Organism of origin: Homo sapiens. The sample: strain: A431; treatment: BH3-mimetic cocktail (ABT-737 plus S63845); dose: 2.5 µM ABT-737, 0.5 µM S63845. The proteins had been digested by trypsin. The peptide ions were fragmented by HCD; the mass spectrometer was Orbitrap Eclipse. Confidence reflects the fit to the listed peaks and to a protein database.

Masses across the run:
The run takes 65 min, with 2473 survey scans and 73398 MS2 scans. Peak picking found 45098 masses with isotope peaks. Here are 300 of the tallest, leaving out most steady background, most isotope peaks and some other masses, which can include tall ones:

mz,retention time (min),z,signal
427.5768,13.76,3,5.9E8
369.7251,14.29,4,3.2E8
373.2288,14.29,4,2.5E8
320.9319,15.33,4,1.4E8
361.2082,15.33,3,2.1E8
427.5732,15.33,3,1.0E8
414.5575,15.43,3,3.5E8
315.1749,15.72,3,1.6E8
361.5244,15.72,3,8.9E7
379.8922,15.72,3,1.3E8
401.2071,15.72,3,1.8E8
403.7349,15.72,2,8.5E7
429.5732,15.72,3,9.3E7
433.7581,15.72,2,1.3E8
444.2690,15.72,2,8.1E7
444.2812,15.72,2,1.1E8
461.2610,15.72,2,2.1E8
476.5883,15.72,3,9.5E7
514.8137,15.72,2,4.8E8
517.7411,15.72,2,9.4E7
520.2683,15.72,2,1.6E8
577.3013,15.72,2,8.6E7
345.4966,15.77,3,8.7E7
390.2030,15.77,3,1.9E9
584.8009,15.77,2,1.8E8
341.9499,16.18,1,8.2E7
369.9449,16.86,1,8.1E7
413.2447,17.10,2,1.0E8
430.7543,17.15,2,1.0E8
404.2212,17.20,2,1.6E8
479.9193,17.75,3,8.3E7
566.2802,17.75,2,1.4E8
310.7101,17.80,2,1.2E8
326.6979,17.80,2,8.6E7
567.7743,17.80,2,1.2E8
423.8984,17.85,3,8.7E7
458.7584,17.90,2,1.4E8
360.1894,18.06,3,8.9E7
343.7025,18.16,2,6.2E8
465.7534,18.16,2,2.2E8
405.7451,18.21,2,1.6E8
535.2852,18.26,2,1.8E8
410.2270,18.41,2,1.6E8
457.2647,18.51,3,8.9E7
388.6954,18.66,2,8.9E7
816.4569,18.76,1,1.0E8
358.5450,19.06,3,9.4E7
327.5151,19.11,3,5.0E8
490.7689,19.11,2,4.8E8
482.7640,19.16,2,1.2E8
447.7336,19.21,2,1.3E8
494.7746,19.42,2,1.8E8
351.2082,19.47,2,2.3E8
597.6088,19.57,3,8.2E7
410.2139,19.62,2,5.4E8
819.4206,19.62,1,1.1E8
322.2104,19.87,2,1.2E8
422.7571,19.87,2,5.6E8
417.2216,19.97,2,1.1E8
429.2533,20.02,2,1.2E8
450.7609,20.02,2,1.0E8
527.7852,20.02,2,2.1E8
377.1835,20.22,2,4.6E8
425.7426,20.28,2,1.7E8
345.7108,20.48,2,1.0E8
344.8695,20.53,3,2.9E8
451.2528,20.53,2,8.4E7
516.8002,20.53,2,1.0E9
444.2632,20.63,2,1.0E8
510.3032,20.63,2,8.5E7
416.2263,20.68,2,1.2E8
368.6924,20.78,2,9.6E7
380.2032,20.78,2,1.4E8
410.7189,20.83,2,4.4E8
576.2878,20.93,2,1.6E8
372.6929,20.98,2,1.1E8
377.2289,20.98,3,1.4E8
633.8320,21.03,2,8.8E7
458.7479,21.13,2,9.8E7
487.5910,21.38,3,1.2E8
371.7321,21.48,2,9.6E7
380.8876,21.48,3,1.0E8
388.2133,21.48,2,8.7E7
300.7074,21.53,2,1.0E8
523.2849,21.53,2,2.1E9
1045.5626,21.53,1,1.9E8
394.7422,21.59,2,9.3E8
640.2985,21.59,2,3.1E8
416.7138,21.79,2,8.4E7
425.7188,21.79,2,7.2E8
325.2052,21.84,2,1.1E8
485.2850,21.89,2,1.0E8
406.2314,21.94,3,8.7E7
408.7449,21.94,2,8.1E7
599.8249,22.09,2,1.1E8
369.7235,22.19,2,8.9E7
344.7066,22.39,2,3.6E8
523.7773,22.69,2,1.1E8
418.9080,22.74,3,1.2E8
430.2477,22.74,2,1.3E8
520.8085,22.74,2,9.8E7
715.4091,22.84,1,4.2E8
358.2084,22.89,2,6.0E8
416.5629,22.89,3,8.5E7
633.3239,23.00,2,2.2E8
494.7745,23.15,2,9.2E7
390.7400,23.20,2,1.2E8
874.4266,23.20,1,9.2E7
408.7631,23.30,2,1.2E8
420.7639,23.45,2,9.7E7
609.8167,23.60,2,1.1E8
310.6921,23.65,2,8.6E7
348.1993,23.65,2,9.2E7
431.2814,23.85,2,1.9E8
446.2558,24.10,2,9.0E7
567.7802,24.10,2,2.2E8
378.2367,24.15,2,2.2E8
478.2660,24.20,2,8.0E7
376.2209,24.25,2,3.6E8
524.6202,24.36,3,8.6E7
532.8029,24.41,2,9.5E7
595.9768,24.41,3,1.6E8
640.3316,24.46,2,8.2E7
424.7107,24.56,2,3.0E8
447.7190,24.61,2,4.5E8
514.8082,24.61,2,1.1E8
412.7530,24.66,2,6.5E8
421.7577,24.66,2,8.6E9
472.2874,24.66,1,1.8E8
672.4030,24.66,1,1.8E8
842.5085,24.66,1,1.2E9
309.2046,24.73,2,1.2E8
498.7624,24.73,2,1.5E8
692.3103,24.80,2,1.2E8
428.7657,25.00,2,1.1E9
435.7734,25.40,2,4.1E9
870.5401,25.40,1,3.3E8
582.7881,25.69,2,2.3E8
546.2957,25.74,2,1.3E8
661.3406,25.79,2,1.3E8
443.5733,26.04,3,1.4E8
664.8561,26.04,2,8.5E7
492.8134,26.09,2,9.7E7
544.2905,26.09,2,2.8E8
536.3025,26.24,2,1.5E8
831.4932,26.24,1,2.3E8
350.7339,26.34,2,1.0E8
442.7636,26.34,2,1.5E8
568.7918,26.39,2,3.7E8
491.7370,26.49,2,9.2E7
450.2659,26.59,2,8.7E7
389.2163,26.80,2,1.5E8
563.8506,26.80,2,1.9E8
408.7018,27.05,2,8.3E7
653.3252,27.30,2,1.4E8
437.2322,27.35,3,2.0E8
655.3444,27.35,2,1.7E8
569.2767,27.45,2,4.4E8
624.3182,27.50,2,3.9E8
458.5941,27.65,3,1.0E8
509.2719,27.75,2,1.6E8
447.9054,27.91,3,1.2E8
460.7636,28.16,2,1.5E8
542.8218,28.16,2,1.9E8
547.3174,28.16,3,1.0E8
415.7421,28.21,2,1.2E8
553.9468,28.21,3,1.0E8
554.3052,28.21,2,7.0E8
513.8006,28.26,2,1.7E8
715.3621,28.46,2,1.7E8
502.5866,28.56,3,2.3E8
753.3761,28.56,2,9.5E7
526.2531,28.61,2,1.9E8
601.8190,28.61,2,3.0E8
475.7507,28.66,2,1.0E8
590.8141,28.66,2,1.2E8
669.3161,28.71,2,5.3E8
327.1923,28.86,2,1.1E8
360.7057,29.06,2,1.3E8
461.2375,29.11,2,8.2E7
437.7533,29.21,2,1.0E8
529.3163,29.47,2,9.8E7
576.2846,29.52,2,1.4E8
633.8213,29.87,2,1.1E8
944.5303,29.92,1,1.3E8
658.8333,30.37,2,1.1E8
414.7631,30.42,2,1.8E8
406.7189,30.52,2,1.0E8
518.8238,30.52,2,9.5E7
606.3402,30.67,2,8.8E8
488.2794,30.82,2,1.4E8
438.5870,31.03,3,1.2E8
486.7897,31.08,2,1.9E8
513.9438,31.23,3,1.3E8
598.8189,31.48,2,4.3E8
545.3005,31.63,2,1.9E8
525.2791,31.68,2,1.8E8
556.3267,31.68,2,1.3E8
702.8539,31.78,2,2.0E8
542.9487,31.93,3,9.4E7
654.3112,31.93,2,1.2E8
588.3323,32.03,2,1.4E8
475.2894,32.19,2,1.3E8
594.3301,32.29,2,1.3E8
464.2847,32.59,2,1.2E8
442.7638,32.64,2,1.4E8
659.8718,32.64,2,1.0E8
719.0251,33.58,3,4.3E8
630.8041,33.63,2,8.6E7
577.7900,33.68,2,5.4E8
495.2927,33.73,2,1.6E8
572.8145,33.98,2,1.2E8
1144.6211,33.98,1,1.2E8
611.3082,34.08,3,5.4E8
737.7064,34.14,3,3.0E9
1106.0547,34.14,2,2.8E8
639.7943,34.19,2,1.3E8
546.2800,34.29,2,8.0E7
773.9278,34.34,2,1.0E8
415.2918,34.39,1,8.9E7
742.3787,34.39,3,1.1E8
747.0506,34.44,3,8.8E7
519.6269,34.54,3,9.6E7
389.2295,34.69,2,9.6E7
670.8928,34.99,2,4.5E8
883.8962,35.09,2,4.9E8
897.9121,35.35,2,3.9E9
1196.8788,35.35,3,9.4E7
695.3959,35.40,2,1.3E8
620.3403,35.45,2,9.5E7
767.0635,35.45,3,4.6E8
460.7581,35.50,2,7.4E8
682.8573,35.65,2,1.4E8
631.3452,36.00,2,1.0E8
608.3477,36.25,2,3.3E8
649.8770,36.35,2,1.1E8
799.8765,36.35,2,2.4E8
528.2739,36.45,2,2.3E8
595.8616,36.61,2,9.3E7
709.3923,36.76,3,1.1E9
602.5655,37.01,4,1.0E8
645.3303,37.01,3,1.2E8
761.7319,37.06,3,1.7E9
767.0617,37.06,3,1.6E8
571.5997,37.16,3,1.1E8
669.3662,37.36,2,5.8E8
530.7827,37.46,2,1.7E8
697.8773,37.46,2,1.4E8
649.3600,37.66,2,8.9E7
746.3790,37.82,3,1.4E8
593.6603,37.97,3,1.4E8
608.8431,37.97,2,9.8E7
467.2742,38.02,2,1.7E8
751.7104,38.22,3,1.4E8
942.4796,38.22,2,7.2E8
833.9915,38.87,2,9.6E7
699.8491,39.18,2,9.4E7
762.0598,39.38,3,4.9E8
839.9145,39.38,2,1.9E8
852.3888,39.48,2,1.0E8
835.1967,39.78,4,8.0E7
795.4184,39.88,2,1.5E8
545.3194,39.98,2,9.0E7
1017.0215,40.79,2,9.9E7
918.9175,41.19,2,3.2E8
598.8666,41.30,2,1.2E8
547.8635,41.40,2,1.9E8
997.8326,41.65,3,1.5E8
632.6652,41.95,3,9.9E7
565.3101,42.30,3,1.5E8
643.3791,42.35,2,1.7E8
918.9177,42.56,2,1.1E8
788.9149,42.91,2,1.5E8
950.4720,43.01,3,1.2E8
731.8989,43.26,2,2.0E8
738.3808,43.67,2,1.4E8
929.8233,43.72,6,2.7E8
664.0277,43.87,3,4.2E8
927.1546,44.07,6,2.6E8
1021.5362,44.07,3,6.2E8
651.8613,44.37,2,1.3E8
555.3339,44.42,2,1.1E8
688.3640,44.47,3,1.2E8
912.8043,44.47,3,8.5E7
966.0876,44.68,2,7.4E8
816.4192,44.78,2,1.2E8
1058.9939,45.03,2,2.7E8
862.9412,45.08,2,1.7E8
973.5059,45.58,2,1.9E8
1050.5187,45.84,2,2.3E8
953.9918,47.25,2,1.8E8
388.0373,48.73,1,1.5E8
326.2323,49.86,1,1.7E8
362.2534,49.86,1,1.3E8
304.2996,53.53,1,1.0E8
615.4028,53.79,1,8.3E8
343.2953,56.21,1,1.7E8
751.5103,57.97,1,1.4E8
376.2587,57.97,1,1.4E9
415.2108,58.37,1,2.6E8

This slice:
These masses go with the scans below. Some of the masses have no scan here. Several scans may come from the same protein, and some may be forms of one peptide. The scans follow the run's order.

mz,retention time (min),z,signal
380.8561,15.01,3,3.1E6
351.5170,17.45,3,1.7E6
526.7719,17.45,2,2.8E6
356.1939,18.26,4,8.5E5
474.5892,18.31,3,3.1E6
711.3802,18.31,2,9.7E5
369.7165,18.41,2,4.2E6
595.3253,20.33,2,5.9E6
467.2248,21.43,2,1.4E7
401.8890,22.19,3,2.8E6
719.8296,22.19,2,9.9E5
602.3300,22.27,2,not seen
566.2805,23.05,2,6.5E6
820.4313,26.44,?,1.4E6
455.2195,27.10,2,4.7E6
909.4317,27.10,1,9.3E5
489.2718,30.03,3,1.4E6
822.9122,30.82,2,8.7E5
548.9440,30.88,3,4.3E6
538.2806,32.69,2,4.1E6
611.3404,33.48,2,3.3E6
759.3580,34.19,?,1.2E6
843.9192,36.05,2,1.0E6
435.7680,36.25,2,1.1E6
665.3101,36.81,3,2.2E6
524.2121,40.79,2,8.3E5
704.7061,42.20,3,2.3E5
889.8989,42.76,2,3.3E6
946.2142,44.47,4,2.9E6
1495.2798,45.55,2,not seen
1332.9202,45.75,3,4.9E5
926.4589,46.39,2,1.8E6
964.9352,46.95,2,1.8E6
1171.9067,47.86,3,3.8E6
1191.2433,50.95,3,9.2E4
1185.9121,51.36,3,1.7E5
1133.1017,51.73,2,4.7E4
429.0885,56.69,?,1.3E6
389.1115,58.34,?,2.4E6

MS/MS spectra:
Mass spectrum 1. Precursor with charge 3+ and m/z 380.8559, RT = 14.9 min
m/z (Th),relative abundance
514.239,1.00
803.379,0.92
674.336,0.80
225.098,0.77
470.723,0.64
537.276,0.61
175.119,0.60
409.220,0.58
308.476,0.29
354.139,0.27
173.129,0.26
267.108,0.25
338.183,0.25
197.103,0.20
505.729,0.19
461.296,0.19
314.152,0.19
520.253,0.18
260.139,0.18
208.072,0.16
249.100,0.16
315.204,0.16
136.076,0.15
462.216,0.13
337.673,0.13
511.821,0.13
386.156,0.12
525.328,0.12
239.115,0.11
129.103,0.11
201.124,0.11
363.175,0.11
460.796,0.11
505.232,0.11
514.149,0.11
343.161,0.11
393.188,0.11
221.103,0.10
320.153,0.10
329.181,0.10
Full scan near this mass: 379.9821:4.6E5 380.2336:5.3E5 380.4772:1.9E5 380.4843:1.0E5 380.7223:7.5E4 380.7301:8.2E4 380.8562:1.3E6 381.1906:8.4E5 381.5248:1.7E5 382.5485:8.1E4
Peak assignments:
175.119 → y1
409.220 → y3
537.276 → y4
674.336 → y5
337.673 → y5++
470.723 → y7++
314.152 → y7+++
514.239 → y8++
343.161 → y8+++
201.124 → b2
338.183 → b3
803.379 → b7
520.253 → y4-NH3
505.232 → y8-H2O++
505.729 → y8-NH3++
393.188 → b7-H2O++
173.129 → a2
197.103 → int(SH-CO)
225.098 → int(SH)
239.115 → int(HE-CO)
249.100 → int(HE-H2O)
267.108 → int(HE)
354.139 → int(SHE)
136.076 → imm(Y)
Best candidate: LSHEHQAYR, high
Source protein: Bis(5'-nucleosyl)-tetraphosphatase [asymmetrical] (NUDT2, P50583)

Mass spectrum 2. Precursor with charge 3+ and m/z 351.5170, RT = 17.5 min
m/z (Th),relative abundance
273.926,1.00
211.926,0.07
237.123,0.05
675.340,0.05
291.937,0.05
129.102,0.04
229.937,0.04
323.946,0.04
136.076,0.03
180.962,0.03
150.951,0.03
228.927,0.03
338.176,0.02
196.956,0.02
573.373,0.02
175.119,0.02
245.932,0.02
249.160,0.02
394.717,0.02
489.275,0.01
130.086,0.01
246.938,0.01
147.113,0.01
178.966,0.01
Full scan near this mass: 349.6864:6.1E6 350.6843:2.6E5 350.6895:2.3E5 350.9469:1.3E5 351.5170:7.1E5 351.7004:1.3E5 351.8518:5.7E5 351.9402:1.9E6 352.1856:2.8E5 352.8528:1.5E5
Peak assignments:
175.119 → y1
489.275 → y4
675.340 → y6
338.176 → y6++
394.717 → y7++
237.123 → a2
136.076 → imm(Y)
Best candidate: TYLGEEGKR, fairly high
Source protein: N-terminal Xaa-Pro-Lys N-methyltransferase 1 (NTMT1, Q9BV86)

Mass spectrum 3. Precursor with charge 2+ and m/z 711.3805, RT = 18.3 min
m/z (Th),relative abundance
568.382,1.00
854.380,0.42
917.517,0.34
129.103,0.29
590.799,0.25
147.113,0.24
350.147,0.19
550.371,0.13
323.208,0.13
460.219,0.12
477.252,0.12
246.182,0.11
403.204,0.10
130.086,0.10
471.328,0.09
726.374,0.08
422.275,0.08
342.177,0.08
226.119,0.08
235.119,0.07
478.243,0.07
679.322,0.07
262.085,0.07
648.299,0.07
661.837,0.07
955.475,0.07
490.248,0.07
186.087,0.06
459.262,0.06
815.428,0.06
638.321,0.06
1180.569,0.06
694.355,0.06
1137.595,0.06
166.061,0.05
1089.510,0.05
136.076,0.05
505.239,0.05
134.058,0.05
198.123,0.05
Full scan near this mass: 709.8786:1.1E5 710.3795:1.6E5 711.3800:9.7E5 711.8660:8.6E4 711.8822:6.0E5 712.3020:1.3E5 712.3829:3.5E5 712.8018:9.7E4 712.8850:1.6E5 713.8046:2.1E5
Peak assignments:
147.113 → y1
246.182 → y2
471.328 → y4
568.382 → y5
917.517 → y8
459.262 → y8++
1137.595 → y10
661.837 → y12++
342.177 → b4
505.239 → b5
854.380 → b8
638.321 → b12++
130.086 → y1-NH3
129.103 → a2
186.087 → int(GQ)
235.119 → int(PH)
323.208 → int(PPK)
350.147 → int(PHD)
422.275 → int(PPKV)
136.076 → imm(Y)
Best candidate: VGQGYPHDPPKVK, high
Source protein: NEDD8-conjugating enzyme Ubc12 (UBE2M, P61081)

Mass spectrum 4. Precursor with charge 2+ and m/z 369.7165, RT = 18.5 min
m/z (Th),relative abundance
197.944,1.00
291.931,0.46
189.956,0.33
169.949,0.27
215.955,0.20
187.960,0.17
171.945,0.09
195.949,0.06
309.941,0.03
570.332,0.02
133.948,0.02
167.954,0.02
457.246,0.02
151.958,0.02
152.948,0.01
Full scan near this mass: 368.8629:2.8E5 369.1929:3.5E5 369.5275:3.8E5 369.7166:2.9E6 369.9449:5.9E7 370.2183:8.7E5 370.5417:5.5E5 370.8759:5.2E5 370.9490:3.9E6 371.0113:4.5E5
Peak assignments:
457.246 → y5
570.332 → y6
Best candidate: APLGGAPR, medium
Source protein: Phosphomevalonate kinase (PMVK, Q15126), if the peptide is right

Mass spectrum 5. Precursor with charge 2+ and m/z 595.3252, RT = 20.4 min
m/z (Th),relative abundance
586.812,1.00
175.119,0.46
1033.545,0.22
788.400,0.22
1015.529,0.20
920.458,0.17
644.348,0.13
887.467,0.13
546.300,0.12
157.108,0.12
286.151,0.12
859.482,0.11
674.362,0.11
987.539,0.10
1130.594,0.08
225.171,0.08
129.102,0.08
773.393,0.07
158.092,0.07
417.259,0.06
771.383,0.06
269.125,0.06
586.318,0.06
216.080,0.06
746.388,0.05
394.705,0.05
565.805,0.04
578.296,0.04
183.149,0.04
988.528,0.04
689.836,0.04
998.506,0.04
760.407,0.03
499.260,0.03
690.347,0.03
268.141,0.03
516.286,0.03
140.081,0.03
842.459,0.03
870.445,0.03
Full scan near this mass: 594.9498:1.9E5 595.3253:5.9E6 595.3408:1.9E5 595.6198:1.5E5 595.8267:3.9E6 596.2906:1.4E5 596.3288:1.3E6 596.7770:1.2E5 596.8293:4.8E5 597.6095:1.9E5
Peak assignments:
175.119 → y1
516.286 → y4
644.348 → y5
773.393 → y6
920.458 → y7
1033.545 → y8
417.259 → b3
546.300 → b4
674.362 → b5
788.400 → b6
394.705 → b6++
887.467 → b7
1015.529 → b8
157.108 → y1-H2O
158.092 → y1-NH3
286.151 → y2-NH3
499.260 → y4-NH3
771.383 → b6-NH3
870.445 → b7-NH3
998.506 → b8-NH3
760.407 → a6
859.482 → a7
987.539 → a8
586.318 → parent-H2O++
586.812 → parent-NH3++
Best candidate: RLFEQNVQR, high
Source protein: NEDD8-conjugating enzyme Ubc12 (UBE2M, P61081)

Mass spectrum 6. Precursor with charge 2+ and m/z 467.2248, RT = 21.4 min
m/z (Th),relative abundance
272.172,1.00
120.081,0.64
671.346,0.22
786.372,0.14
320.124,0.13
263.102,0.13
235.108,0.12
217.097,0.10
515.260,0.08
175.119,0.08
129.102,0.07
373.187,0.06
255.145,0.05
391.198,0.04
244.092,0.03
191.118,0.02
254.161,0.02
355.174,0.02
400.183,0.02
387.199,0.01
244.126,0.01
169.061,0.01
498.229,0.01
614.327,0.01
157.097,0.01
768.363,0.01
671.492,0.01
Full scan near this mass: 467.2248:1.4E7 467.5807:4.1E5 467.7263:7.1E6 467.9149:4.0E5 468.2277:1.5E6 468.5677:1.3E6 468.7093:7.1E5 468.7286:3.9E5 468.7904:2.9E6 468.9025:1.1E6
Peak assignments:
175.119 → y1
272.172 → y2
387.199 → y3
515.260 → y4
614.327 → y5
671.346 → y6
786.372 → y7
263.102 → b2
320.124 → b3
254.161 → y2-H2O
255.145 → y2-NH3
498.229 → y4-NH3
768.363 → y7-H2O
235.108 → a2
129.102 → int(GV-CO)
157.097 → int(GV)
244.092 → int(QD)
400.183 → int(DGVQ)
120.081 → imm(F)
Best candidate: FDGVQDPR, high
Source protein: Membrane-associated progesterone receptor component 1 (PGRMC1, O00264)

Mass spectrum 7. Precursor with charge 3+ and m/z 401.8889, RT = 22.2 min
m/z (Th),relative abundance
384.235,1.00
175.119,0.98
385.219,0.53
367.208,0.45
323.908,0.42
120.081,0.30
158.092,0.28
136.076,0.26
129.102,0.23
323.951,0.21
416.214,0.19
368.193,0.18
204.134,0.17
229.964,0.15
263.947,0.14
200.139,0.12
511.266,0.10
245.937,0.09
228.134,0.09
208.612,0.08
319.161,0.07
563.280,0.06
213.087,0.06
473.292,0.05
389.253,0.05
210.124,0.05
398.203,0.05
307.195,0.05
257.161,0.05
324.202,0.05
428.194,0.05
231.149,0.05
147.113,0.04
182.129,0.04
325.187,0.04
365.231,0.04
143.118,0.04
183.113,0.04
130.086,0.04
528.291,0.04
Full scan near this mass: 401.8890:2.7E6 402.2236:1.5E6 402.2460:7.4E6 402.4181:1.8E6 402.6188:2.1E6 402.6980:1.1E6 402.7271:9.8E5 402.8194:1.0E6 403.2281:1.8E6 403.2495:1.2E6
Peak assignments:
147.113 → y1
204.134 → y2
319.161 → y3
416.214 → y4
208.612 → y4++
563.280 → y5
365.231 → b3
528.291 → b4
129.102 → y1-H2O
130.086 → y1-NH3
398.203 → y4-H2O
511.266 → b4-NH3
120.081 → imm(F)
136.076 → imm(Y)
Best candidate: KVHYLFPDGK, high
Source protein: Protein DPCD (DPCD, Q9BVM2)

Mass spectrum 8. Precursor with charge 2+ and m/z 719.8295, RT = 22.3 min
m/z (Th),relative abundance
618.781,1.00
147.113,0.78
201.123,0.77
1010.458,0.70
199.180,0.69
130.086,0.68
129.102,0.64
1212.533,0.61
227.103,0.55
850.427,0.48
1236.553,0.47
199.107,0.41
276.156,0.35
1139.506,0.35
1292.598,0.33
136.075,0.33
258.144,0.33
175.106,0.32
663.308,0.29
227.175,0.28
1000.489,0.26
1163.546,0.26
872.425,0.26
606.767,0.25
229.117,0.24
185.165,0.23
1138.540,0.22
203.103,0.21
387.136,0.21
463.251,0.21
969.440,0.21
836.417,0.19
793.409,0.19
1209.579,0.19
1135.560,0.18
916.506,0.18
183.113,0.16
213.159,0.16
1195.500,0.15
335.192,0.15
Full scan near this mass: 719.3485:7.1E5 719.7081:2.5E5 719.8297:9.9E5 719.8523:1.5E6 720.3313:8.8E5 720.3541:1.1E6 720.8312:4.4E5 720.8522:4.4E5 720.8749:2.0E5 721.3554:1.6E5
Peak assignments:
147.113 → y1
276.156 → y2
793.409 → y7
850.427 → y8
1010.458 → y9
1139.506 → y10
1236.553 → y11
618.781 → y11++
203.103 → b2
129.102 → y1-H2O
130.086 → y1-NH3
258.144 → y2-H2O
175.106 → a2
199.107 → int(TP)
201.123 → int(VE-CO)
227.103 → int(PE)
229.117 → int(VE)
387.136 → int(PEC(+57.02))
136.075 → imm(Y)
Best candidate: TTPEC(+57.02)GPTGYVEK, high
Source protein: Protein JTB (JTB, O76095)

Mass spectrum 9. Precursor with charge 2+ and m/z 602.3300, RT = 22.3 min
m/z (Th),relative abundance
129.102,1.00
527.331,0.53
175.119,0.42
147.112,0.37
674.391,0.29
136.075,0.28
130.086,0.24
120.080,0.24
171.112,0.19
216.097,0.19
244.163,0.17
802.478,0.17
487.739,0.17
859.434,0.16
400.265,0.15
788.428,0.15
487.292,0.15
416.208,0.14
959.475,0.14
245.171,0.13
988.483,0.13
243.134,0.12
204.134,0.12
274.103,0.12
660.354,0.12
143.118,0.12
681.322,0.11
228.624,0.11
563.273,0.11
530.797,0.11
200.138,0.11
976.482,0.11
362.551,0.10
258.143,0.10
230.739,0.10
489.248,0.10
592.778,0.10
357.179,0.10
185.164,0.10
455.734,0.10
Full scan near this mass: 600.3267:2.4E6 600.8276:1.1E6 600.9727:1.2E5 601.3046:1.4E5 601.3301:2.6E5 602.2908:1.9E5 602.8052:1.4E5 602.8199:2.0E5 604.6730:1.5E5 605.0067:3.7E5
The same neutral mass as scan 7, in a different charge state and at about the same time. Shared peaks include scan 7's y1, y2, y4 and y5.
Peak assignments:
147.112 → y1
204.134 → y2
416.208 → y4
563.273 → y5
976.482 → y8
788.428 → b6
129.102 → y1-H2O
130.086 → y1-NH3
959.475 → y8-NH3
120.080 → imm(F)
136.075 → imm(Y)
Best candidate: KVHYLFPDGK, high
Source protein: Protein DPCD (DPCD, Q9BVM2)

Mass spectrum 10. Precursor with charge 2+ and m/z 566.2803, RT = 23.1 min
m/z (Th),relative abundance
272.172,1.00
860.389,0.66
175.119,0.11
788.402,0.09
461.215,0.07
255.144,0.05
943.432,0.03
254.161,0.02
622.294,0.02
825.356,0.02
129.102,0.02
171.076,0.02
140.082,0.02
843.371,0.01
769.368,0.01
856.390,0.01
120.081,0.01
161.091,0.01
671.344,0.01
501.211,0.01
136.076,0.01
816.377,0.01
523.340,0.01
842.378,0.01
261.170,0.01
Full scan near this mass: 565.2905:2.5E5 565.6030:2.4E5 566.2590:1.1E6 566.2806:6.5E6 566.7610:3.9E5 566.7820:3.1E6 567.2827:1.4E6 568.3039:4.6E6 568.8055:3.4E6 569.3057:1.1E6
Peak assignments:
175.119 → y1
272.172 → y2
671.344 → y6
461.215 → b3
860.389 → b7
254.161 → y2-H2O
255.144 → y2-NH3
501.211 → b4-NH3
842.378 → b7-H2O
843.371 → b7-NH3
120.081 → imm(F)
Best candidate: (+42.01)-RFDGVQDPR, very low
Source protein: Membrane-associated progesterone receptor component 1 (PGRMC1, O00264), if the peptide is right

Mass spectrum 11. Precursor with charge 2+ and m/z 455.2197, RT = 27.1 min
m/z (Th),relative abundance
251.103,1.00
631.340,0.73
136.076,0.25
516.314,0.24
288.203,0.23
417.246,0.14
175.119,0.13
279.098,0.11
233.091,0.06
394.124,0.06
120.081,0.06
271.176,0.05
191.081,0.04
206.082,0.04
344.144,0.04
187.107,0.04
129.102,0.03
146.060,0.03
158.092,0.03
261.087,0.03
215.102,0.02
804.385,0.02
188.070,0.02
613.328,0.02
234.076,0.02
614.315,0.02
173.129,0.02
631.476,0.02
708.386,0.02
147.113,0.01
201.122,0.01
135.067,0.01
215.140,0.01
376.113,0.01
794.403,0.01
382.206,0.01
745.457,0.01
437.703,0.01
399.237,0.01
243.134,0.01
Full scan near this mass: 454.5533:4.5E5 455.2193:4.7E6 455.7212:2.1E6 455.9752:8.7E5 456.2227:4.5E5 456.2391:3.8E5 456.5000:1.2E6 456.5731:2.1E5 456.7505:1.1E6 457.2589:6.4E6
Peak assignments:
175.119 → y1
288.203 → y2
417.246 → y3
516.314 → y4
631.340 → y5
794.403 → y6
279.098 → b2
394.124 → b3
158.092 → y1-NH3
271.176 → y2-NH3
399.237 → y3-H2O
613.328 → y5-H2O
614.315 → y5-NH3
261.087 → b2-H2O
376.113 → b3-H2O
251.103 → a2
187.107 → int(DV-CO)
215.102 → int(DV)
215.140 → int(EI-CO)
243.134 → int(EI)
344.144 → int(DVE)
136.076 → imm(Y)
Best candidate: DYDVEIR, high
Source protein: Bis(5'-nucleosyl)-tetraphosphatase [asymmetrical] (NUDT2, P50583)

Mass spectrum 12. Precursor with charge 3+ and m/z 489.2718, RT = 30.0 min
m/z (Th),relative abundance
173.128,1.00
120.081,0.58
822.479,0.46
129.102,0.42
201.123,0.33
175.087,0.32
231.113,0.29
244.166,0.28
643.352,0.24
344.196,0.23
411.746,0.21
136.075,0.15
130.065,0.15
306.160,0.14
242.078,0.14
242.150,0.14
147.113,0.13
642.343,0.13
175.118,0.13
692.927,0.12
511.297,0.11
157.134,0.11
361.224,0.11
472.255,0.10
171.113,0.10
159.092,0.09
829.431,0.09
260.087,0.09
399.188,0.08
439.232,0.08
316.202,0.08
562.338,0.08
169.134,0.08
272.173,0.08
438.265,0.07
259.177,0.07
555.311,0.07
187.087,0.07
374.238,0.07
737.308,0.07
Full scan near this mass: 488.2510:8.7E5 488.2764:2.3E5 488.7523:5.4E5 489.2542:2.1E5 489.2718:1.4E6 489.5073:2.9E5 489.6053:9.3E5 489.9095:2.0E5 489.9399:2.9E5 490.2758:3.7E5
Peak assignments:
147.113 → y1
374.238 → y3
511.297 → y4
822.479 → y7
411.746 → y7++
201.123 → b2
129.102 → y1-H2O
438.265 → y8-H2O++
173.128 → a2
242.078 → int(GDS-H2O)
260.087 → int(GDS)
562.338 → int(PTLHL)
Best candidate: SLLGDSAPTLHLNK, fairly high
Source protein: Arf-GAP domain and FG repeat-containing protein 1 (AGFG1, P52594)

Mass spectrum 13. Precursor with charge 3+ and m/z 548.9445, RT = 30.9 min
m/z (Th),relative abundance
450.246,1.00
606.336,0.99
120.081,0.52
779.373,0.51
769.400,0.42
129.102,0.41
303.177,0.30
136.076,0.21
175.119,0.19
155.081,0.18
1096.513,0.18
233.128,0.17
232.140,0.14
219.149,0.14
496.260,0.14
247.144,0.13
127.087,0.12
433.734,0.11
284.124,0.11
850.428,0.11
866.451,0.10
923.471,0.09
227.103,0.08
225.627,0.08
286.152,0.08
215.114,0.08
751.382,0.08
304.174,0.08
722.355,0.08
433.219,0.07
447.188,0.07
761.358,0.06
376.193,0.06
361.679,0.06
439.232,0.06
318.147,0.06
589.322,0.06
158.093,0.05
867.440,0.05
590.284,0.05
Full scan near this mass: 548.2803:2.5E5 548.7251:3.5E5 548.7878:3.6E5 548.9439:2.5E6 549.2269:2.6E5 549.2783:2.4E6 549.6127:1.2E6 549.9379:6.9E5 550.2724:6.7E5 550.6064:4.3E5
Peak assignments:
175.119 → y1
232.140 → y2
303.177 → y3
450.246 → y4
225.627 → y4++
606.336 → y6
769.400 → y7
866.451 → y8
433.734 → y8++
923.471 → y9
439.232 → b3
496.260 → b4
722.355 → b6
361.679 → b6++
779.373 → b7
1096.513 → b10
158.093 → y1-NH3
215.114 → y2-NH3
286.152 → y3-NH3
433.219 → y4-NH3
761.358 → b7-H2O
751.382 → a7
127.087 → int(GP-CO)
155.081 → int(GP)
219.149 → int(VF-CO)
227.103 → int(PE)
247.144 → int(VF)
284.124 → int(GPE)
318.147 → int(YGP)
447.188 → int(YGPE)
120.081 → imm(F)
136.076 → imm(Y)
Best candidate: KFYGPEGPYGVFAGR, high
Source protein: Membrane-associated progesterone receptor component 1 (PGRMC1, O00264)

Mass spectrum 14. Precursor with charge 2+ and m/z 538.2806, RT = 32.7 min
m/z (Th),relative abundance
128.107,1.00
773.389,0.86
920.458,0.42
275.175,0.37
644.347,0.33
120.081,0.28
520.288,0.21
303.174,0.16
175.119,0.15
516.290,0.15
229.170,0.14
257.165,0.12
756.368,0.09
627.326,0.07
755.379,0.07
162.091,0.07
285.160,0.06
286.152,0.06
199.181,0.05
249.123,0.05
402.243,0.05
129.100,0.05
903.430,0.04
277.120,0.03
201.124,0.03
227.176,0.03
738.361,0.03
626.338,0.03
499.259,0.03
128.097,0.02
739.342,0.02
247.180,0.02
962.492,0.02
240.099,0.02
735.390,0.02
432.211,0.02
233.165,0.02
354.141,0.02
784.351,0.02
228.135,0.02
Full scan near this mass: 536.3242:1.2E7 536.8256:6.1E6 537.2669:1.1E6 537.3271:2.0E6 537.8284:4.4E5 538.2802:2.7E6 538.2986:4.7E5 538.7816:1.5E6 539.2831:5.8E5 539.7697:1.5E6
Compared with scan 5, the neutral mass is about 114.09 Da lighter. The peaks in common include that scan's y1, y4, y5 and y7. Moved by the same mass: scan 5's b3 to 303.174 (b2 here), b4 to 432.211 (b3 here), b7 to 773.389 (b6 here).
Peak assignments:
175.119 → y1
402.243 → y3
516.290 → y4
644.347 → y5
920.458 → y7
303.174 → b2
432.211 → b3
773.389 → b6
286.152 → y2-NH3
499.259 → y4-NH3
627.326 → y5-NH3
903.430 → y7-NH3
285.160 → b2-H2O
755.379 → b6-H2O
756.368 → b6-NH3
128.107 → a1
275.175 → a2
228.135 → int(VQ)
249.123 → int(FE-CO)
277.120 → int(FE)
120.081 → imm(F)
Best candidate: (+42.01)-LFEQNVQR, fairly high
Source protein: NEDD8-conjugating enzyme Ubc12 (UBE2M, P61081)

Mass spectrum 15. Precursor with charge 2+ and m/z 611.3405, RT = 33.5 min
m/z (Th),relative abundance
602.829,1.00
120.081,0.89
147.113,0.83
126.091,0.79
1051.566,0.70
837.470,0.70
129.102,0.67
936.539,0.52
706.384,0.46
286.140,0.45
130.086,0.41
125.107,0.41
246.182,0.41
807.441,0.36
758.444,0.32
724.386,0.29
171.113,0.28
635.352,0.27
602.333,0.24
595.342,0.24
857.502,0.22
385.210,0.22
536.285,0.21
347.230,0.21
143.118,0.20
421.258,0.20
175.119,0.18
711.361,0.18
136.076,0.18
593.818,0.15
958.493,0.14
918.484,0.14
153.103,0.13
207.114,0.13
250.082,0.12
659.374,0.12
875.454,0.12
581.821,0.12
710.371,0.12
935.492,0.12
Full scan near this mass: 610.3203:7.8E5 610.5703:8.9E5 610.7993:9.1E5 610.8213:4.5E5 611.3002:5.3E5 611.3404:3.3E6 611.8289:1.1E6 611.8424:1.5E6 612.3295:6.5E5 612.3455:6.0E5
Peak assignments:
147.113 → y1
246.182 → y2
347.230 → y3
595.342 → y5
724.386 → y6
837.470 → y7
936.539 → y8
1051.566 → y9
171.113 → b1
286.140 → b2
385.210 → b3
875.454 → b7
129.102 → y1-H2O
130.086 → y1-NH3
706.384 → y6-H2O
710.371 → b6-H2O
711.361 → b6-NH3
958.493 → b8-H2O
143.118 → a1
602.333 → parent-H2O++
602.829 → parent-NH3++
120.081 → imm(F)
Best candidate: (+42.01)-KDVLETFTVK, fairly high
Source protein: CD9 antigen (CD9, P21926)

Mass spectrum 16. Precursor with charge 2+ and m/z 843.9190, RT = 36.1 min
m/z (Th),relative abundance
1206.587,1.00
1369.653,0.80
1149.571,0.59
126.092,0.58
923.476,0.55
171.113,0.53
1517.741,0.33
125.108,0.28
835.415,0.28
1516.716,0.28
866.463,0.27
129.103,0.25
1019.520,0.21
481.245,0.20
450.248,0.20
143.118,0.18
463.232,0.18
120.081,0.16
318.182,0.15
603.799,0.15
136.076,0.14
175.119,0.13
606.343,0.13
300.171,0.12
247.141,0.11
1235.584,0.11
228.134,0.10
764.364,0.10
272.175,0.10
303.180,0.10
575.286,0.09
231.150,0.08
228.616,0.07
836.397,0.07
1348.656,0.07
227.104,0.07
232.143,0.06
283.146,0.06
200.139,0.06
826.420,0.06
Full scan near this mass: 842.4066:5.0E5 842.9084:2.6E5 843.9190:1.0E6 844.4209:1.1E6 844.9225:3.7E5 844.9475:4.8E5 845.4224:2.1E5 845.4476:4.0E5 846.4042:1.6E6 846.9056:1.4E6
Compared with scan 13, the neutral mass is about 42.01 Da heavier. Shared peaks include scan 13's y1, y2, y3, y4, y6, y8 and y9. Shifted by that mass: that scan's b3 to 481.245, b6 to 764.364.
Peak assignments:
175.119 → y1
232.143 → y2
303.180 → y3
450.248 → y4
606.343 → y6
866.463 → y8
923.476 → y9
1149.571 → y11
575.286 → y11++
1206.587 → y12
603.799 → y12++
1369.653 → y13
1516.716 → y14
171.113 → b1
318.182 → b2
481.245 → b3
764.364 → b6
300.171 → b2-H2O
463.232 → b3-H2O
143.118 → a1
835.415 → parent-NH3++
227.104 → int(PE)
120.081 → imm(F)
136.076 → imm(Y)
Best candidate: (+42.01)-KFYGPEGPYGVFAGR, fairly high
Source protein: Membrane-associated progesterone receptor component 1 (PGRMC1, O00264)

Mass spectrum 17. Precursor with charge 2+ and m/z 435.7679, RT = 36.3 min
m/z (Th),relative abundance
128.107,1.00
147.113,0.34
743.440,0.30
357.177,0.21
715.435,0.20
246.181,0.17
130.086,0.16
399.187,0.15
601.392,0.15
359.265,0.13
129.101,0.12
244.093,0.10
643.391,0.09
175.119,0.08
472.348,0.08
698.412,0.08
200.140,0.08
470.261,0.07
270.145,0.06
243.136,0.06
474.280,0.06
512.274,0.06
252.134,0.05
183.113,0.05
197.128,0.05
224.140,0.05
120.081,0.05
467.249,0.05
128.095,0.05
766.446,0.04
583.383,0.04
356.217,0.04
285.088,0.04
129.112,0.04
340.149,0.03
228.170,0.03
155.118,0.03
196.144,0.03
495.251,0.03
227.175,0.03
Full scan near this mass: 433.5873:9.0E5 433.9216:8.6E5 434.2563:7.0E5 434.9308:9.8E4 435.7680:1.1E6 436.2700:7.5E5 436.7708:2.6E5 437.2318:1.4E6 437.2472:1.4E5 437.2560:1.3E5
Peak assignments:
147.113 → y1
246.181 → y2
359.265 → y3
472.348 → y4
601.392 → y5
715.435 → y6
270.145 → b2
399.187 → b3
512.274 → b4
129.101 → y1-H2O
130.086 → y1-NH3
228.170 → y2-H2O
583.383 → y5-H2O
698.412 → y6-NH3
252.134 → b2-H2O
128.107 → a1
227.175 → int(LL)
243.136 → int(EL)
244.093 → int(NE)
356.217 → int(ELL)
357.177 → int(NEL)
470.261 → int(NELL)
129.112 → a1 13C
Best candidate: (+42.01)-LNELLVK, fairly high
Source protein: Heat shock protein 75 kDa, mitochondrial (TRAP1, Q12931)

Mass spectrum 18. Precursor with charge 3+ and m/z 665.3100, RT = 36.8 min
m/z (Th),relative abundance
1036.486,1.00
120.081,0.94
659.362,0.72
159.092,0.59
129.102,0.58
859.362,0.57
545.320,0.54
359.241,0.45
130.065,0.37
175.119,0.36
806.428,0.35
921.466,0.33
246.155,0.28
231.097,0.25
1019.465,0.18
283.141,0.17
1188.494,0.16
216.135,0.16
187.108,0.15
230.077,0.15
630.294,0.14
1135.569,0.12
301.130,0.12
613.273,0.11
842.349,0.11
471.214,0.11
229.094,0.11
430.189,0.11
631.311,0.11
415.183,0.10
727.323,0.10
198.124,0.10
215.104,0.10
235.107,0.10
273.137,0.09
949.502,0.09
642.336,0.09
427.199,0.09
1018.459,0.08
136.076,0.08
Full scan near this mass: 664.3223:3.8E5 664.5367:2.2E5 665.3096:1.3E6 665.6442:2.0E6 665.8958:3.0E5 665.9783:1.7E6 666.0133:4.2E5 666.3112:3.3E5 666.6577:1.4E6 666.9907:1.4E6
Peak assignments:
175.119 → y1
246.155 → y2
359.241 → y3
545.320 → y4
659.362 → y5
806.428 → y6
921.466 → y7
1036.486 → y8
1135.569 → y9
216.135 → b2
630.294 → b5
859.362 → b7
430.189 → b7++
1188.494 → b10
642.336 → y5-NH3
1018.459 → y8-H2O
1019.465 → y8-NH3
198.124 → b2-H2O
427.199 → b4-NH3
613.273 → b5-NH3
727.323 → b6-NH3
842.349 → b7-NH3
471.214 → b8-NH3++
187.108 → int(DV-CO)
215.104 → int(DV)
229.094 → int(NN)
230.077 → int(ND)
273.137 → int(NW-CO)
301.130 → int(NW)
120.081 → imm(F)
159.092 → imm(W)
Best candidate: SKNNWNDVDDFNWLAR, high
Source protein: Tubulin-specific chaperone C (TBCC, Q15814)

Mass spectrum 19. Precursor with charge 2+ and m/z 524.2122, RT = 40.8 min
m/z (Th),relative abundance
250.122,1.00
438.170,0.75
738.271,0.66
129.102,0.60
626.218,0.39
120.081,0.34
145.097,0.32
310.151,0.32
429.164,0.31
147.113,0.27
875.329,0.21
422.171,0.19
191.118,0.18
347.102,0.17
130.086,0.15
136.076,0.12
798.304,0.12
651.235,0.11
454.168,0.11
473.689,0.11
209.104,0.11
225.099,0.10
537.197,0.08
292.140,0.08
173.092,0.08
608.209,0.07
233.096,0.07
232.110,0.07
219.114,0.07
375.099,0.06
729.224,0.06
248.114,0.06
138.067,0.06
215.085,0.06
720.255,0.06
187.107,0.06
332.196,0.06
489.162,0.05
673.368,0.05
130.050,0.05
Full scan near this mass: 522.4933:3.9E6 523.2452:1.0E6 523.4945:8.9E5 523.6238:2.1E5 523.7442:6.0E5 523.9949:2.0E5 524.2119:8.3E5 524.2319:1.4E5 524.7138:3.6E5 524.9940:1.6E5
Peak assignments:
147.113 → y1
250.122 → y2
422.171 → y4
537.197 → y5
651.235 → y6
738.271 → y7
875.329 → y8
438.170 → y8++
473.689 → y9++
173.092 → b2
310.151 → b3
798.304 → b8
129.102 → y1-H2O
130.086 → y1-NH3
232.110 → y2-H2O
233.096 → y2-NH3
720.255 → y7-H2O
429.164 → y8-H2O++
292.140 → b3-H2O
145.097 → a2
209.104 → int(AH)
225.099 → int(HS)
454.168 → int(HSND)
Best candidate: TAHSNDGDCK, high
Source protein: Protein DPCD (DPCD, Q9BVM2)

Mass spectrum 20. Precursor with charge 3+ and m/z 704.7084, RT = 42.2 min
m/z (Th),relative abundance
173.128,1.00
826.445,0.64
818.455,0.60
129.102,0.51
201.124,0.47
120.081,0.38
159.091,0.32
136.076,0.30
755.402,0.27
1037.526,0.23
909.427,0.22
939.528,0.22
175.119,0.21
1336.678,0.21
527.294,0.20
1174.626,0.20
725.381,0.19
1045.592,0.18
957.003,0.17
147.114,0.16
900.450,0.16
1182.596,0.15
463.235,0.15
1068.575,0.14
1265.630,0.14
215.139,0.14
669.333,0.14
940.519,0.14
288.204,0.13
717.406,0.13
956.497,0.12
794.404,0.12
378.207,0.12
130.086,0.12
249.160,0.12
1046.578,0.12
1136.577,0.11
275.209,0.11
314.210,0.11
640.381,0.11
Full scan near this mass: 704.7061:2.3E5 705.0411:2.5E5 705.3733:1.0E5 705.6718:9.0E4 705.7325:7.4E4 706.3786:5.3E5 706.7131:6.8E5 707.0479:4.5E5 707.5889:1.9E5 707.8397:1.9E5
Compared with scan 11, the neutral mass is about 1202.68 Da heavier. Recurring here: scan 11's y1, y2 and y6.
Peak assignments:
175.119 → y1
288.204 → y2
794.404 → y6
909.427 → y7
1037.526 → y8
1265.630 → y10
1336.678 → y11
725.381 → y12++
956.497 → y15++
201.124 → b2
314.210 → b3
173.128 → a2
463.235 → int(IYW)
136.076 → imm(Y)
159.091 → imm(W)
957.003 → y15++ 13C
Best candidate: TVIYWLAEVKDYDVEIR, high
Source protein: Bis(5'-nucleosyl)-tetraphosphatase [asymmetrical] (NUDT2, P50583)
Looks chimeric with: ARDAILDALENLTAEELKK/3 at m/z 705.05, with y1 147.114, y2 275.209, b5 527.294, b6 640.381, b7 755.402, b8 826.445, b9 939.528, y9 1045.592, b10 1068.575, y10 1174.626

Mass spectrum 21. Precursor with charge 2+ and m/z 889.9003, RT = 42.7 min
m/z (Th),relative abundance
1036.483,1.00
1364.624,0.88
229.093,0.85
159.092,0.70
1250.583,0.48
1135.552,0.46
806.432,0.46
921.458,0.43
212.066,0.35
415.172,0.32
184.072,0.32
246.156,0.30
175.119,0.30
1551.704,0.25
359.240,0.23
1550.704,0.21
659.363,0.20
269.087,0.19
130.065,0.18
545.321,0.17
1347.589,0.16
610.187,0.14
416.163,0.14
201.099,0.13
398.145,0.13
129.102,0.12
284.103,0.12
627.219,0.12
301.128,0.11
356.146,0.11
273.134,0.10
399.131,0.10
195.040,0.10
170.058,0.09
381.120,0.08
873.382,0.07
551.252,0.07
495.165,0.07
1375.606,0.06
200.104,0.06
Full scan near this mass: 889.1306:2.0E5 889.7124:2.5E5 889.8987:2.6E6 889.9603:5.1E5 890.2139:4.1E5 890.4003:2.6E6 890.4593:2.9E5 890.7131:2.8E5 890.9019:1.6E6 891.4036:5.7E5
Compared with scan 18, this peptide measures about 215.12 Da lighter. Shared peaks include scan 18's y2, y3, y4, y5, y6, y7, y8 and y9. Shifted by that mass: scan 18's b5 to 415.172 (b3 here).
Peak assignments:
175.119 → y1
246.156 → y2
359.240 → y3
545.321 → y4
659.363 → y5
806.432 → y6
921.458 → y7
1036.483 → y8
1135.552 → y9
1250.583 → y10
1364.624 → y11
1550.704 → y12
229.093 → b2
415.172 → b3
1347.589 → y11-NH3
212.066 → b2-NH3
398.145 → b3-NH3
627.219 → b5-NH3
201.099 → a2
273.134 → int(NW-CO)
301.128 → int(NW)
159.092 → imm(W)
1551.704 → y12 13C
Best candidate: NNWNDVDDFNWLAR, high
Source protein: Tubulin-specific chaperone C (TBCC, Q15814)

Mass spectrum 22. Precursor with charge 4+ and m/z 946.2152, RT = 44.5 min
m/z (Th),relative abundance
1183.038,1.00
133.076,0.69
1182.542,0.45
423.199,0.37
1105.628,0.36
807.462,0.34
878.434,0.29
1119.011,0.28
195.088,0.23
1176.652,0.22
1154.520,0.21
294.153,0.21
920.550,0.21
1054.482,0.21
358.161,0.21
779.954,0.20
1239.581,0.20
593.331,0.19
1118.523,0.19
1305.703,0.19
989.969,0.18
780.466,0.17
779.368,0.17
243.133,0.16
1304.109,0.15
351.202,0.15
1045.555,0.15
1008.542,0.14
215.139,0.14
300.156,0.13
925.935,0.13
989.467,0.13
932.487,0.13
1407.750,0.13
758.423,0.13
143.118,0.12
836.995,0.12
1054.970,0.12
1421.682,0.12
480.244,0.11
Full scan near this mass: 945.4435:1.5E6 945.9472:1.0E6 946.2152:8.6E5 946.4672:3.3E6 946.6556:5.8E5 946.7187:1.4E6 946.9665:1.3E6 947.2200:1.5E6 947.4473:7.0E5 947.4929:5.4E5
Peak assignments:
351.202 → y3
480.244 → y4
593.331 → y5
807.462 → y7
920.550 → y8
1105.628 → y10
1176.652 → y11
1305.703 → y12
195.088 → b2
294.153 → b3
423.199 → b4
989.467 → b18++
1118.523 → b20++
1182.542 → b22++
300.156 → int(GIE)
358.161 → int(DLE)
989.969 → b18++ 13C
1183.038 → b22++ 13C
Best candidate: GHVEPGEDDLETALRETQEEAGIEAGQLTIIEGFK, fairly high
Source protein: Bis(5'-nucleosyl)-tetraphosphatase [asymmetrical] (NUDT2, P50583)

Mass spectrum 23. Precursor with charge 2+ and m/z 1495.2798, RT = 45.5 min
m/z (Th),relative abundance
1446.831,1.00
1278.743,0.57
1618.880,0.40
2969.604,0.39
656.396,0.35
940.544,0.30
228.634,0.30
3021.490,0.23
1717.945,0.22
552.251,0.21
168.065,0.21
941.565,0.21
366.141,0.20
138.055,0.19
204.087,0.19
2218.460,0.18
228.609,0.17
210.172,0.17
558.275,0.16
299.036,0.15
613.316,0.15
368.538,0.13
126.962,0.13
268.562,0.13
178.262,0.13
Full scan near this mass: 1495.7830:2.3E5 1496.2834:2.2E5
Peak assignments:
656.396 → y6
940.544 → y9
1278.743 → y13
1446.831 → y15
1618.880 → y17
1717.945 → y18
Best candidate: SALGAMGQWQLEVGDPAPLGAGNLGPELIK, low
Source protein: Protein DPCD (DPCD, Q9BVM2), if the peptide is right

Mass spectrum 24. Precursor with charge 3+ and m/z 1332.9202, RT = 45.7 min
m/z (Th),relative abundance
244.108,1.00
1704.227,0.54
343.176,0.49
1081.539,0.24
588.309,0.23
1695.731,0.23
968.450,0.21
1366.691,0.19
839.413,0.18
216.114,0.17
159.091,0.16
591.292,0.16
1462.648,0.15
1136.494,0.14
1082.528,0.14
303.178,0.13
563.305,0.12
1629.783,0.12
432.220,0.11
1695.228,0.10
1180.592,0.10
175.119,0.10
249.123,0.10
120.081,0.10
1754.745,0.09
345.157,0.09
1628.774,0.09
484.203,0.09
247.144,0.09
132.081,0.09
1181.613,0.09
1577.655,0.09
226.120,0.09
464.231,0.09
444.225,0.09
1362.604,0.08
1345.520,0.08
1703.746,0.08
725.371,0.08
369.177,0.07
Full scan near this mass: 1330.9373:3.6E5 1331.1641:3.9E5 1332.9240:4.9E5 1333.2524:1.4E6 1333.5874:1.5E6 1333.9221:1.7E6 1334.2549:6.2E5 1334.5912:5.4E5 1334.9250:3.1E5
Peak assignments:
175.119 → y1
303.178 → y2
432.220 → y3
588.309 → y5
725.371 → y6
839.413 → y7
968.450 → y8
1081.539 → y9
1180.592 → y10
1366.691 → y11
1628.774 → y13
1703.746 → y30++
244.108 → b2
343.176 → b3
591.292 → b5
1695.228 → y30-NH3++
216.114 → a2
247.144 → int(VF)
249.123 → int(FT)
369.177 → int(PGVD)
484.203 → int(PGVDD)
120.081 → imm(F)
159.091 → imm(W)
1629.783 → y13 13C
1695.731 → y30-NH3++ 13C
Best candidate: GWVFTPGVDDAESEC(+57.02)GLDNFGDFDWVIENHGVEQR, fairly high
Source protein: Phosphomevalonate kinase (PMVK, Q15126)

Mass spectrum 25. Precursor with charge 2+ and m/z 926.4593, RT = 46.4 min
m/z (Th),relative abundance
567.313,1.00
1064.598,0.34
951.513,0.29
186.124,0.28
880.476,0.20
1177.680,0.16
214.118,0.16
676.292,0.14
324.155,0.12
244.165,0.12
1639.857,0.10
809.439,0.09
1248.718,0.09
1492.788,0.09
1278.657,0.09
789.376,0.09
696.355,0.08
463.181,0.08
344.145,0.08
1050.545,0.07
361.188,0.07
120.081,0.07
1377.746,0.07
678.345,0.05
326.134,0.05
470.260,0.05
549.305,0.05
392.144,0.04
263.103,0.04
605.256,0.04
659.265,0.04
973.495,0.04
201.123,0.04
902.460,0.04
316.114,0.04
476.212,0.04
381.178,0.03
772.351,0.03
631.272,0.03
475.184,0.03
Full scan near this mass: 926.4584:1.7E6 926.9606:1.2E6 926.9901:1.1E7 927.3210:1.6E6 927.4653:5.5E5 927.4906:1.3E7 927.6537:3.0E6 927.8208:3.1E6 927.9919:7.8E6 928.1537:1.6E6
Peak assignments:
1050.545 → y9
1278.657 → y11
344.145 → b3
475.184 → b4
326.134 → b3-H2O
201.123 → a2
120.081 → imm(F)
Best candidate: EVDMVDITEDFLVQAK, fairly high
Source protein: N-terminal Xaa-Pro-Lys N-methyltransferase 1 (NTMT1, Q9BV86)

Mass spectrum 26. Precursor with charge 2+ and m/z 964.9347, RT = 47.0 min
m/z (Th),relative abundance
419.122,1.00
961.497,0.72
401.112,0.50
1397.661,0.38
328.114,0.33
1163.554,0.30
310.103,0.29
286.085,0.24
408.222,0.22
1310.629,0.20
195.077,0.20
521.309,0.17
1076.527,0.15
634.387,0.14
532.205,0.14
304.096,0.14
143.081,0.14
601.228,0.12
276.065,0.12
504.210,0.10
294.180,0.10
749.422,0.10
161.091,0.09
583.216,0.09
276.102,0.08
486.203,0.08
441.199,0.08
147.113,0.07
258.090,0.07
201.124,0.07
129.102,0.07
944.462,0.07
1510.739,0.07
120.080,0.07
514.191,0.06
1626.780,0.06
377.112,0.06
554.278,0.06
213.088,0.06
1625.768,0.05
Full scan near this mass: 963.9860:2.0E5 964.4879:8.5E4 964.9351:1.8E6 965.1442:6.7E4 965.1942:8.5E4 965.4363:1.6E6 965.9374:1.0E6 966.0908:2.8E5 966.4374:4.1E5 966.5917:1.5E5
Peak assignments:
147.113 → y1
294.180 → y2
408.222 → y3
521.309 → y4
634.387 → y5
749.422 → y6
961.497 → y8
1076.527 → y9
1163.554 → y10
1310.629 → y11
1397.661 → y12
1510.739 → y13
1625.768 → y14
304.096 → b2
419.122 → b3
532.205 → b4
129.102 → y1-H2O
944.462 → y8-NH3
286.085 → b2-H2O
401.112 → b3-H2O
514.191 → b4-H2O
601.228 → b5-H2O
276.102 → a2
504.210 → a4
201.124 → int(IS)
213.088 → int(DP)
276.065 → int(C(+57.02)D)
328.114 → int(DPD)
441.199 → int(PDDL)
554.278 → int(PDDLL)
120.080 → imm(F)
1626.780 → y14 13C
Best candidate: (+42.01)-TC(+57.02)DISFSDPDDLLNFK, fairly high
Source protein: NEDD8-conjugating enzyme Ubc12 (UBE2M, P61081)

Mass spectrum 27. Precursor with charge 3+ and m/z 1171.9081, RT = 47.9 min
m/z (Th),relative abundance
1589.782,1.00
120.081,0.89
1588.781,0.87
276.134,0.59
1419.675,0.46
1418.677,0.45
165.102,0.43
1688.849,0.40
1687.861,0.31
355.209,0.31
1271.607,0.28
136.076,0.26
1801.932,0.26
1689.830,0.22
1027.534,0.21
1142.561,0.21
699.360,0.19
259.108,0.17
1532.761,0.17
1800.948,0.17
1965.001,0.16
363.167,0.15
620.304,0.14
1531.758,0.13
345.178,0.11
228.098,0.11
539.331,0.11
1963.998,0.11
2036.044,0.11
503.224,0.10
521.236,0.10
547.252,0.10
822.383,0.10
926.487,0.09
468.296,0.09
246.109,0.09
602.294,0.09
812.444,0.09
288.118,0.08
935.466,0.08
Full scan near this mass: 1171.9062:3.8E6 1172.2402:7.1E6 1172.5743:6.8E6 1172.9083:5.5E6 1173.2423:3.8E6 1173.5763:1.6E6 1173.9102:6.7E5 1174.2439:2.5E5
Peak assignments:
355.209 → y3
468.296 → y4
539.331 → y5
699.360 → y6
812.444 → y7
926.487 → y8
1027.534 → y9
1142.561 → y10
1271.607 → y11
1418.677 → y12
1531.758 → y13
1588.781 → y14
1687.861 → y15
1800.948 → y16
1963.998 → y17
1532.761 → y28++
276.134 → b2
363.167 → b3
521.236 → b5
620.304 → b6
822.383 → b8
935.466 → b9
259.108 → b2-NH3
503.224 → b5-H2O
602.294 → b6-H2O
228.098 → int(SSA-H2O)
246.109 → int(SSA)
288.118 → int(EAS)
345.178 → int(SSAV)
120.081 → imm(F)
136.076 → imm(Y)
1419.675 → y12 13C
1589.782 → y14 13C
1965.001 → y17 13C
Best candidate: FQSSAVMALQEASEAYLVGLFEDTNLC(+57.02)AIHAK, high
Source protein: Histone H3.2 (H3C15, Q71DI3)

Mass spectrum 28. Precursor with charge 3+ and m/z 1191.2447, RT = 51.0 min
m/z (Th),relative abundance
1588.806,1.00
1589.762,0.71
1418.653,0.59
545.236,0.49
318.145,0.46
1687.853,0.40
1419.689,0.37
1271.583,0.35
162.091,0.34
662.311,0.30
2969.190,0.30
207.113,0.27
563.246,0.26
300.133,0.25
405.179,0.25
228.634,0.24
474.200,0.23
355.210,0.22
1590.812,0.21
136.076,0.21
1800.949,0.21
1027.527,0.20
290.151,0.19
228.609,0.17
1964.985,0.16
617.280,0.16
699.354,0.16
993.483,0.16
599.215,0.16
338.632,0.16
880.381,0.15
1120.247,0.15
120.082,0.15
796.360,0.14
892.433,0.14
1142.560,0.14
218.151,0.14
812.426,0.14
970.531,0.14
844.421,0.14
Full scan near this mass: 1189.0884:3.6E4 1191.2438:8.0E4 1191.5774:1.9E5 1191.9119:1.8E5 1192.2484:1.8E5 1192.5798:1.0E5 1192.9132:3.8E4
Compared with scan 27, this peptide measures about 58.01 Da heavier. Shared peaks include scan 27's y6, y9, y10, y11, y12, y14, y15 and y16. Moved by the same mass: that scan's b8 to 880.381, b9 to 993.483.
Peak assignments:
218.151 → y2
355.210 → y3
699.354 → y6
1027.527 → y9
1142.560 → y10
1271.583 → y11
1418.653 → y12
1588.806 → y14
1687.853 → y15
844.421 → y15++
1800.949 → y16
318.145 → b2
405.179 → b3
563.246 → b5
662.311 → b6
880.381 → b8
993.483 → b9
300.133 → b2-H2O
474.200 → b4-H2O
545.236 → b5-H2O
162.091 → a1
290.151 → a2
120.082 → imm(F)
136.076 → imm(Y)
Best candidate: (+42.01)-FQSSAVM(+15.99)ALQEASEAYLVGLFEDTNLC(+57.02)AIHAK, fairly high
Source protein: Histone H3.2 (H3C15, Q71DI3)

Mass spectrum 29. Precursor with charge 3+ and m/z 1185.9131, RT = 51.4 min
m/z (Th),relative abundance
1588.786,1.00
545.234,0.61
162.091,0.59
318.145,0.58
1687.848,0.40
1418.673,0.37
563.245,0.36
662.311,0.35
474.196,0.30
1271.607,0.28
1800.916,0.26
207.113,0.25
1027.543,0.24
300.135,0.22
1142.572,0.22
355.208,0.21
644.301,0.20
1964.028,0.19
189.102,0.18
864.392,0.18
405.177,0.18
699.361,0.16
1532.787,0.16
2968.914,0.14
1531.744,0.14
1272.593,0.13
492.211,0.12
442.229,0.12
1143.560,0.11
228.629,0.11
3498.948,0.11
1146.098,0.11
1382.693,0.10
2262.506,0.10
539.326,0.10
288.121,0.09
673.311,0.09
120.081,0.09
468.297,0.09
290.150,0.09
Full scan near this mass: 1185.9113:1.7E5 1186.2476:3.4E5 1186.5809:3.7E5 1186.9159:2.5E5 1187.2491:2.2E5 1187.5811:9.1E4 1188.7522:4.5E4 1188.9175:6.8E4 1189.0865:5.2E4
Against scan 28, the neutral mass is about 15.99 Da lighter. Recurring here: that scan's y6, y9, y10, y11, y12, y14, y15 and y16. Moved by the same mass: that scan's b8 to 864.392.
Peak assignments:
355.208 → y3
468.297 → y4
539.326 → y5
699.361 → y6
1027.543 → y9
1142.572 → y10
1271.607 → y11
1418.673 → y12
1531.744 → y13
1588.786 → y14
1687.848 → y15
1800.916 → y16
1964.028 → y17
1532.787 → y28++
318.145 → b2
405.177 → b3
492.211 → b4
563.245 → b5
662.311 → b6
864.392 → b8
300.135 → b2-H2O
474.196 → b4-H2O
545.234 → b5-H2O
644.301 → b6-H2O
162.091 → a1
290.150 → a2
288.121 → int(EAS)
442.229 → int(ALQE)
120.081 → imm(F)
Best candidate: (+42.01)-FQSSAVMALQEASEAYLVGLFEDTNLC(+57.02)AIHAK, fairly high
Source protein: Histone H3.2 (H3C15, Q71DI3)

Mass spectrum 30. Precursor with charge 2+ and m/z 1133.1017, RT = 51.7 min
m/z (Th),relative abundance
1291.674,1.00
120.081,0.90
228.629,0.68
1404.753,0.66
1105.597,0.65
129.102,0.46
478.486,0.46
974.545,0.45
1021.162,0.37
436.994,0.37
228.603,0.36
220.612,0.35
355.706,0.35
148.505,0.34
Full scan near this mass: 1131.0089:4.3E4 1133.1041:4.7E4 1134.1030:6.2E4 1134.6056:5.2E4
Peak assignments:
974.545 → y8
1105.597 → y9
1404.753 → y12
1291.674 → b12
120.081 → imm(F)
Best candidate: GFESILDVLSVMYINAQLPR, low
Source protein: MTOR-associated protein MEAK7 (MEAK7, Q6P9B6), if the peptide is right

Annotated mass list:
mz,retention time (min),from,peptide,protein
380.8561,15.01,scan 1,LSHEHQAYR,NUDT2
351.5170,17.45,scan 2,TYLGEEGKR,NTMT1
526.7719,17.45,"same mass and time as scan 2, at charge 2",TYLGEEGKR,NTMT1
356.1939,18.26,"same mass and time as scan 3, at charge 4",VGQGYPHDPPKVK,UBE2M
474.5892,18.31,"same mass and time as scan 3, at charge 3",VGQGYPHDPPKVK,UBE2M
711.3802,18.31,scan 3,VGQGYPHDPPKVK,UBE2M
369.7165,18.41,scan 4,APLGGAPR (uncertain),"PMVK, if the peptide is right"
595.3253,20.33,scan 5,RLFEQNVQR,UBE2M
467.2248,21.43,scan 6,FDGVQDPR,PGRMC1
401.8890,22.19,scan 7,KVHYLFPDGK,DPCD
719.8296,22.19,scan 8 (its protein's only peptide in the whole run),TTPEC(+57.02)GPTGYVEK,JTB (rests on one peptide)
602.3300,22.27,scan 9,KVHYLFPDGK,DPCD
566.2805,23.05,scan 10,(+42.01)-RFDGVQDPR (only a guess),"PGRMC1, if the peptide is right"
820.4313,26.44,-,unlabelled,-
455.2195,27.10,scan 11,DYDVEIR,NUDT2
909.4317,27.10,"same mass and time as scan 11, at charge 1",DYDVEIR,NUDT2
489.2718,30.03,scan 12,SLLGDSAPTLHLNK,AGFG1
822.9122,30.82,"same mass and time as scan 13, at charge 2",KFYGPEGPYGVFAGR,PGRMC1
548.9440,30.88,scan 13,KFYGPEGPYGVFAGR,PGRMC1
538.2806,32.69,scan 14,(+42.01)-LFEQNVQR,UBE2M
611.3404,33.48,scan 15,(+42.01)-KDVLETFTVK,CD9
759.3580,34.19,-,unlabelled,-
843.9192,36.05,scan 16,(+42.01)-KFYGPEGPYGVFAGR,PGRMC1
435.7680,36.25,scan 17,(+42.01)-LNELLVK,TRAP1
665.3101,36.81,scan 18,SKNNWNDVDDFNWLAR,TBCC
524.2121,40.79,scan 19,TAHSNDGDCK,DPCD
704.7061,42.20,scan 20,TVIYWLAEVKDYDVEIR,NUDT2
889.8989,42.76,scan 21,NNWNDVDDFNWLAR,TBCC
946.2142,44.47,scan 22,GHVEPGEDDLETALRETQEEAGIEAGQLTIIEGFK,NUDT2
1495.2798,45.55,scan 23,SALGAMGQWQLEVGDPAPLGAGNLGPELIK (uncertain),"DPCD, if the peptide is right"
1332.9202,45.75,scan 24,GWVFTPGVDDAESEC(+57.02)GLDNFGDFDWVIENHGVEQR,PMVK
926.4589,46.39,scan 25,EVDMVDITEDFLVQAK,NTMT1
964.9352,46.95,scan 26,(+42.01)-TC(+57.02)DISFSDPDDLLNFK,UBE2M
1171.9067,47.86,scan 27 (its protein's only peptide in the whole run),FQSSAVMALQEASEAYLVGLFEDTNLC(+57.02)AIHAK,H3C15 (rests on one peptide)
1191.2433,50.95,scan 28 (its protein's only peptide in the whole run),(+42.01)-FQSSAVM(+15.99)ALQEASEAYLVGLFEDTNLC(+57.02)AIHAK,H3C15 (rests on one peptide)
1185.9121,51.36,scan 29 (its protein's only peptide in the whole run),(+42.01)-FQSSAVMALQEASEAYLVGLFEDTNLC(+57.02)AIHAK,H3C15 (rests on one peptide)
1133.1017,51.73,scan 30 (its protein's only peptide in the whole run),GFESILDVLSVMYINAQLPR (uncertain),"MEAK7, if the peptide is right (rests on one peptide)"
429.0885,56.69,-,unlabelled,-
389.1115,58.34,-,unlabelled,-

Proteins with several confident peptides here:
- Scans 1, 11, 20 and 22: 4 peptides of Bis(5'-nucleosyl)-tetraphosphatase [asymmetrical] (NUDT2, P50583). These scans cover residues 43-77 and 90-115 of its 147 residues.
- Scans 2 and 25: 2 peptides of N-terminal Xaa-Pro-Lys N-methyltransferase 1 (NTMT1, Q9BV86). These scans cover residues 86-110 of its 223 residues.
- Scans 3, 5, 14 and 26: 4 peptides of NEDD8-conjugating enzyme Ubc12 (UBE2M, P61081). These scans cover residues 46-61, 82-94 and 158-166 of its 183 residues.
- Scans 6, 13 and 16: 2 peptides of Membrane-associated progesterone receptor component 1 (PGRMC1, O00264). These scans cover residues 81-88 and 105-119 of its 195 residues. Scan 10 may belong here too.
- Scans 7, 9 and 19: 2 peptides of Protein DPCD (DPCD, Q9BVM2). These scans cover residues 25-34 and 192-201 of its 203 residues. Scan 23 may belong here too.
- Scans 18 and 21: 2 peptides of Tubulin-specific chaperone C (TBCC, Q15814). These scans cover residues 311-326 of its 346 residues.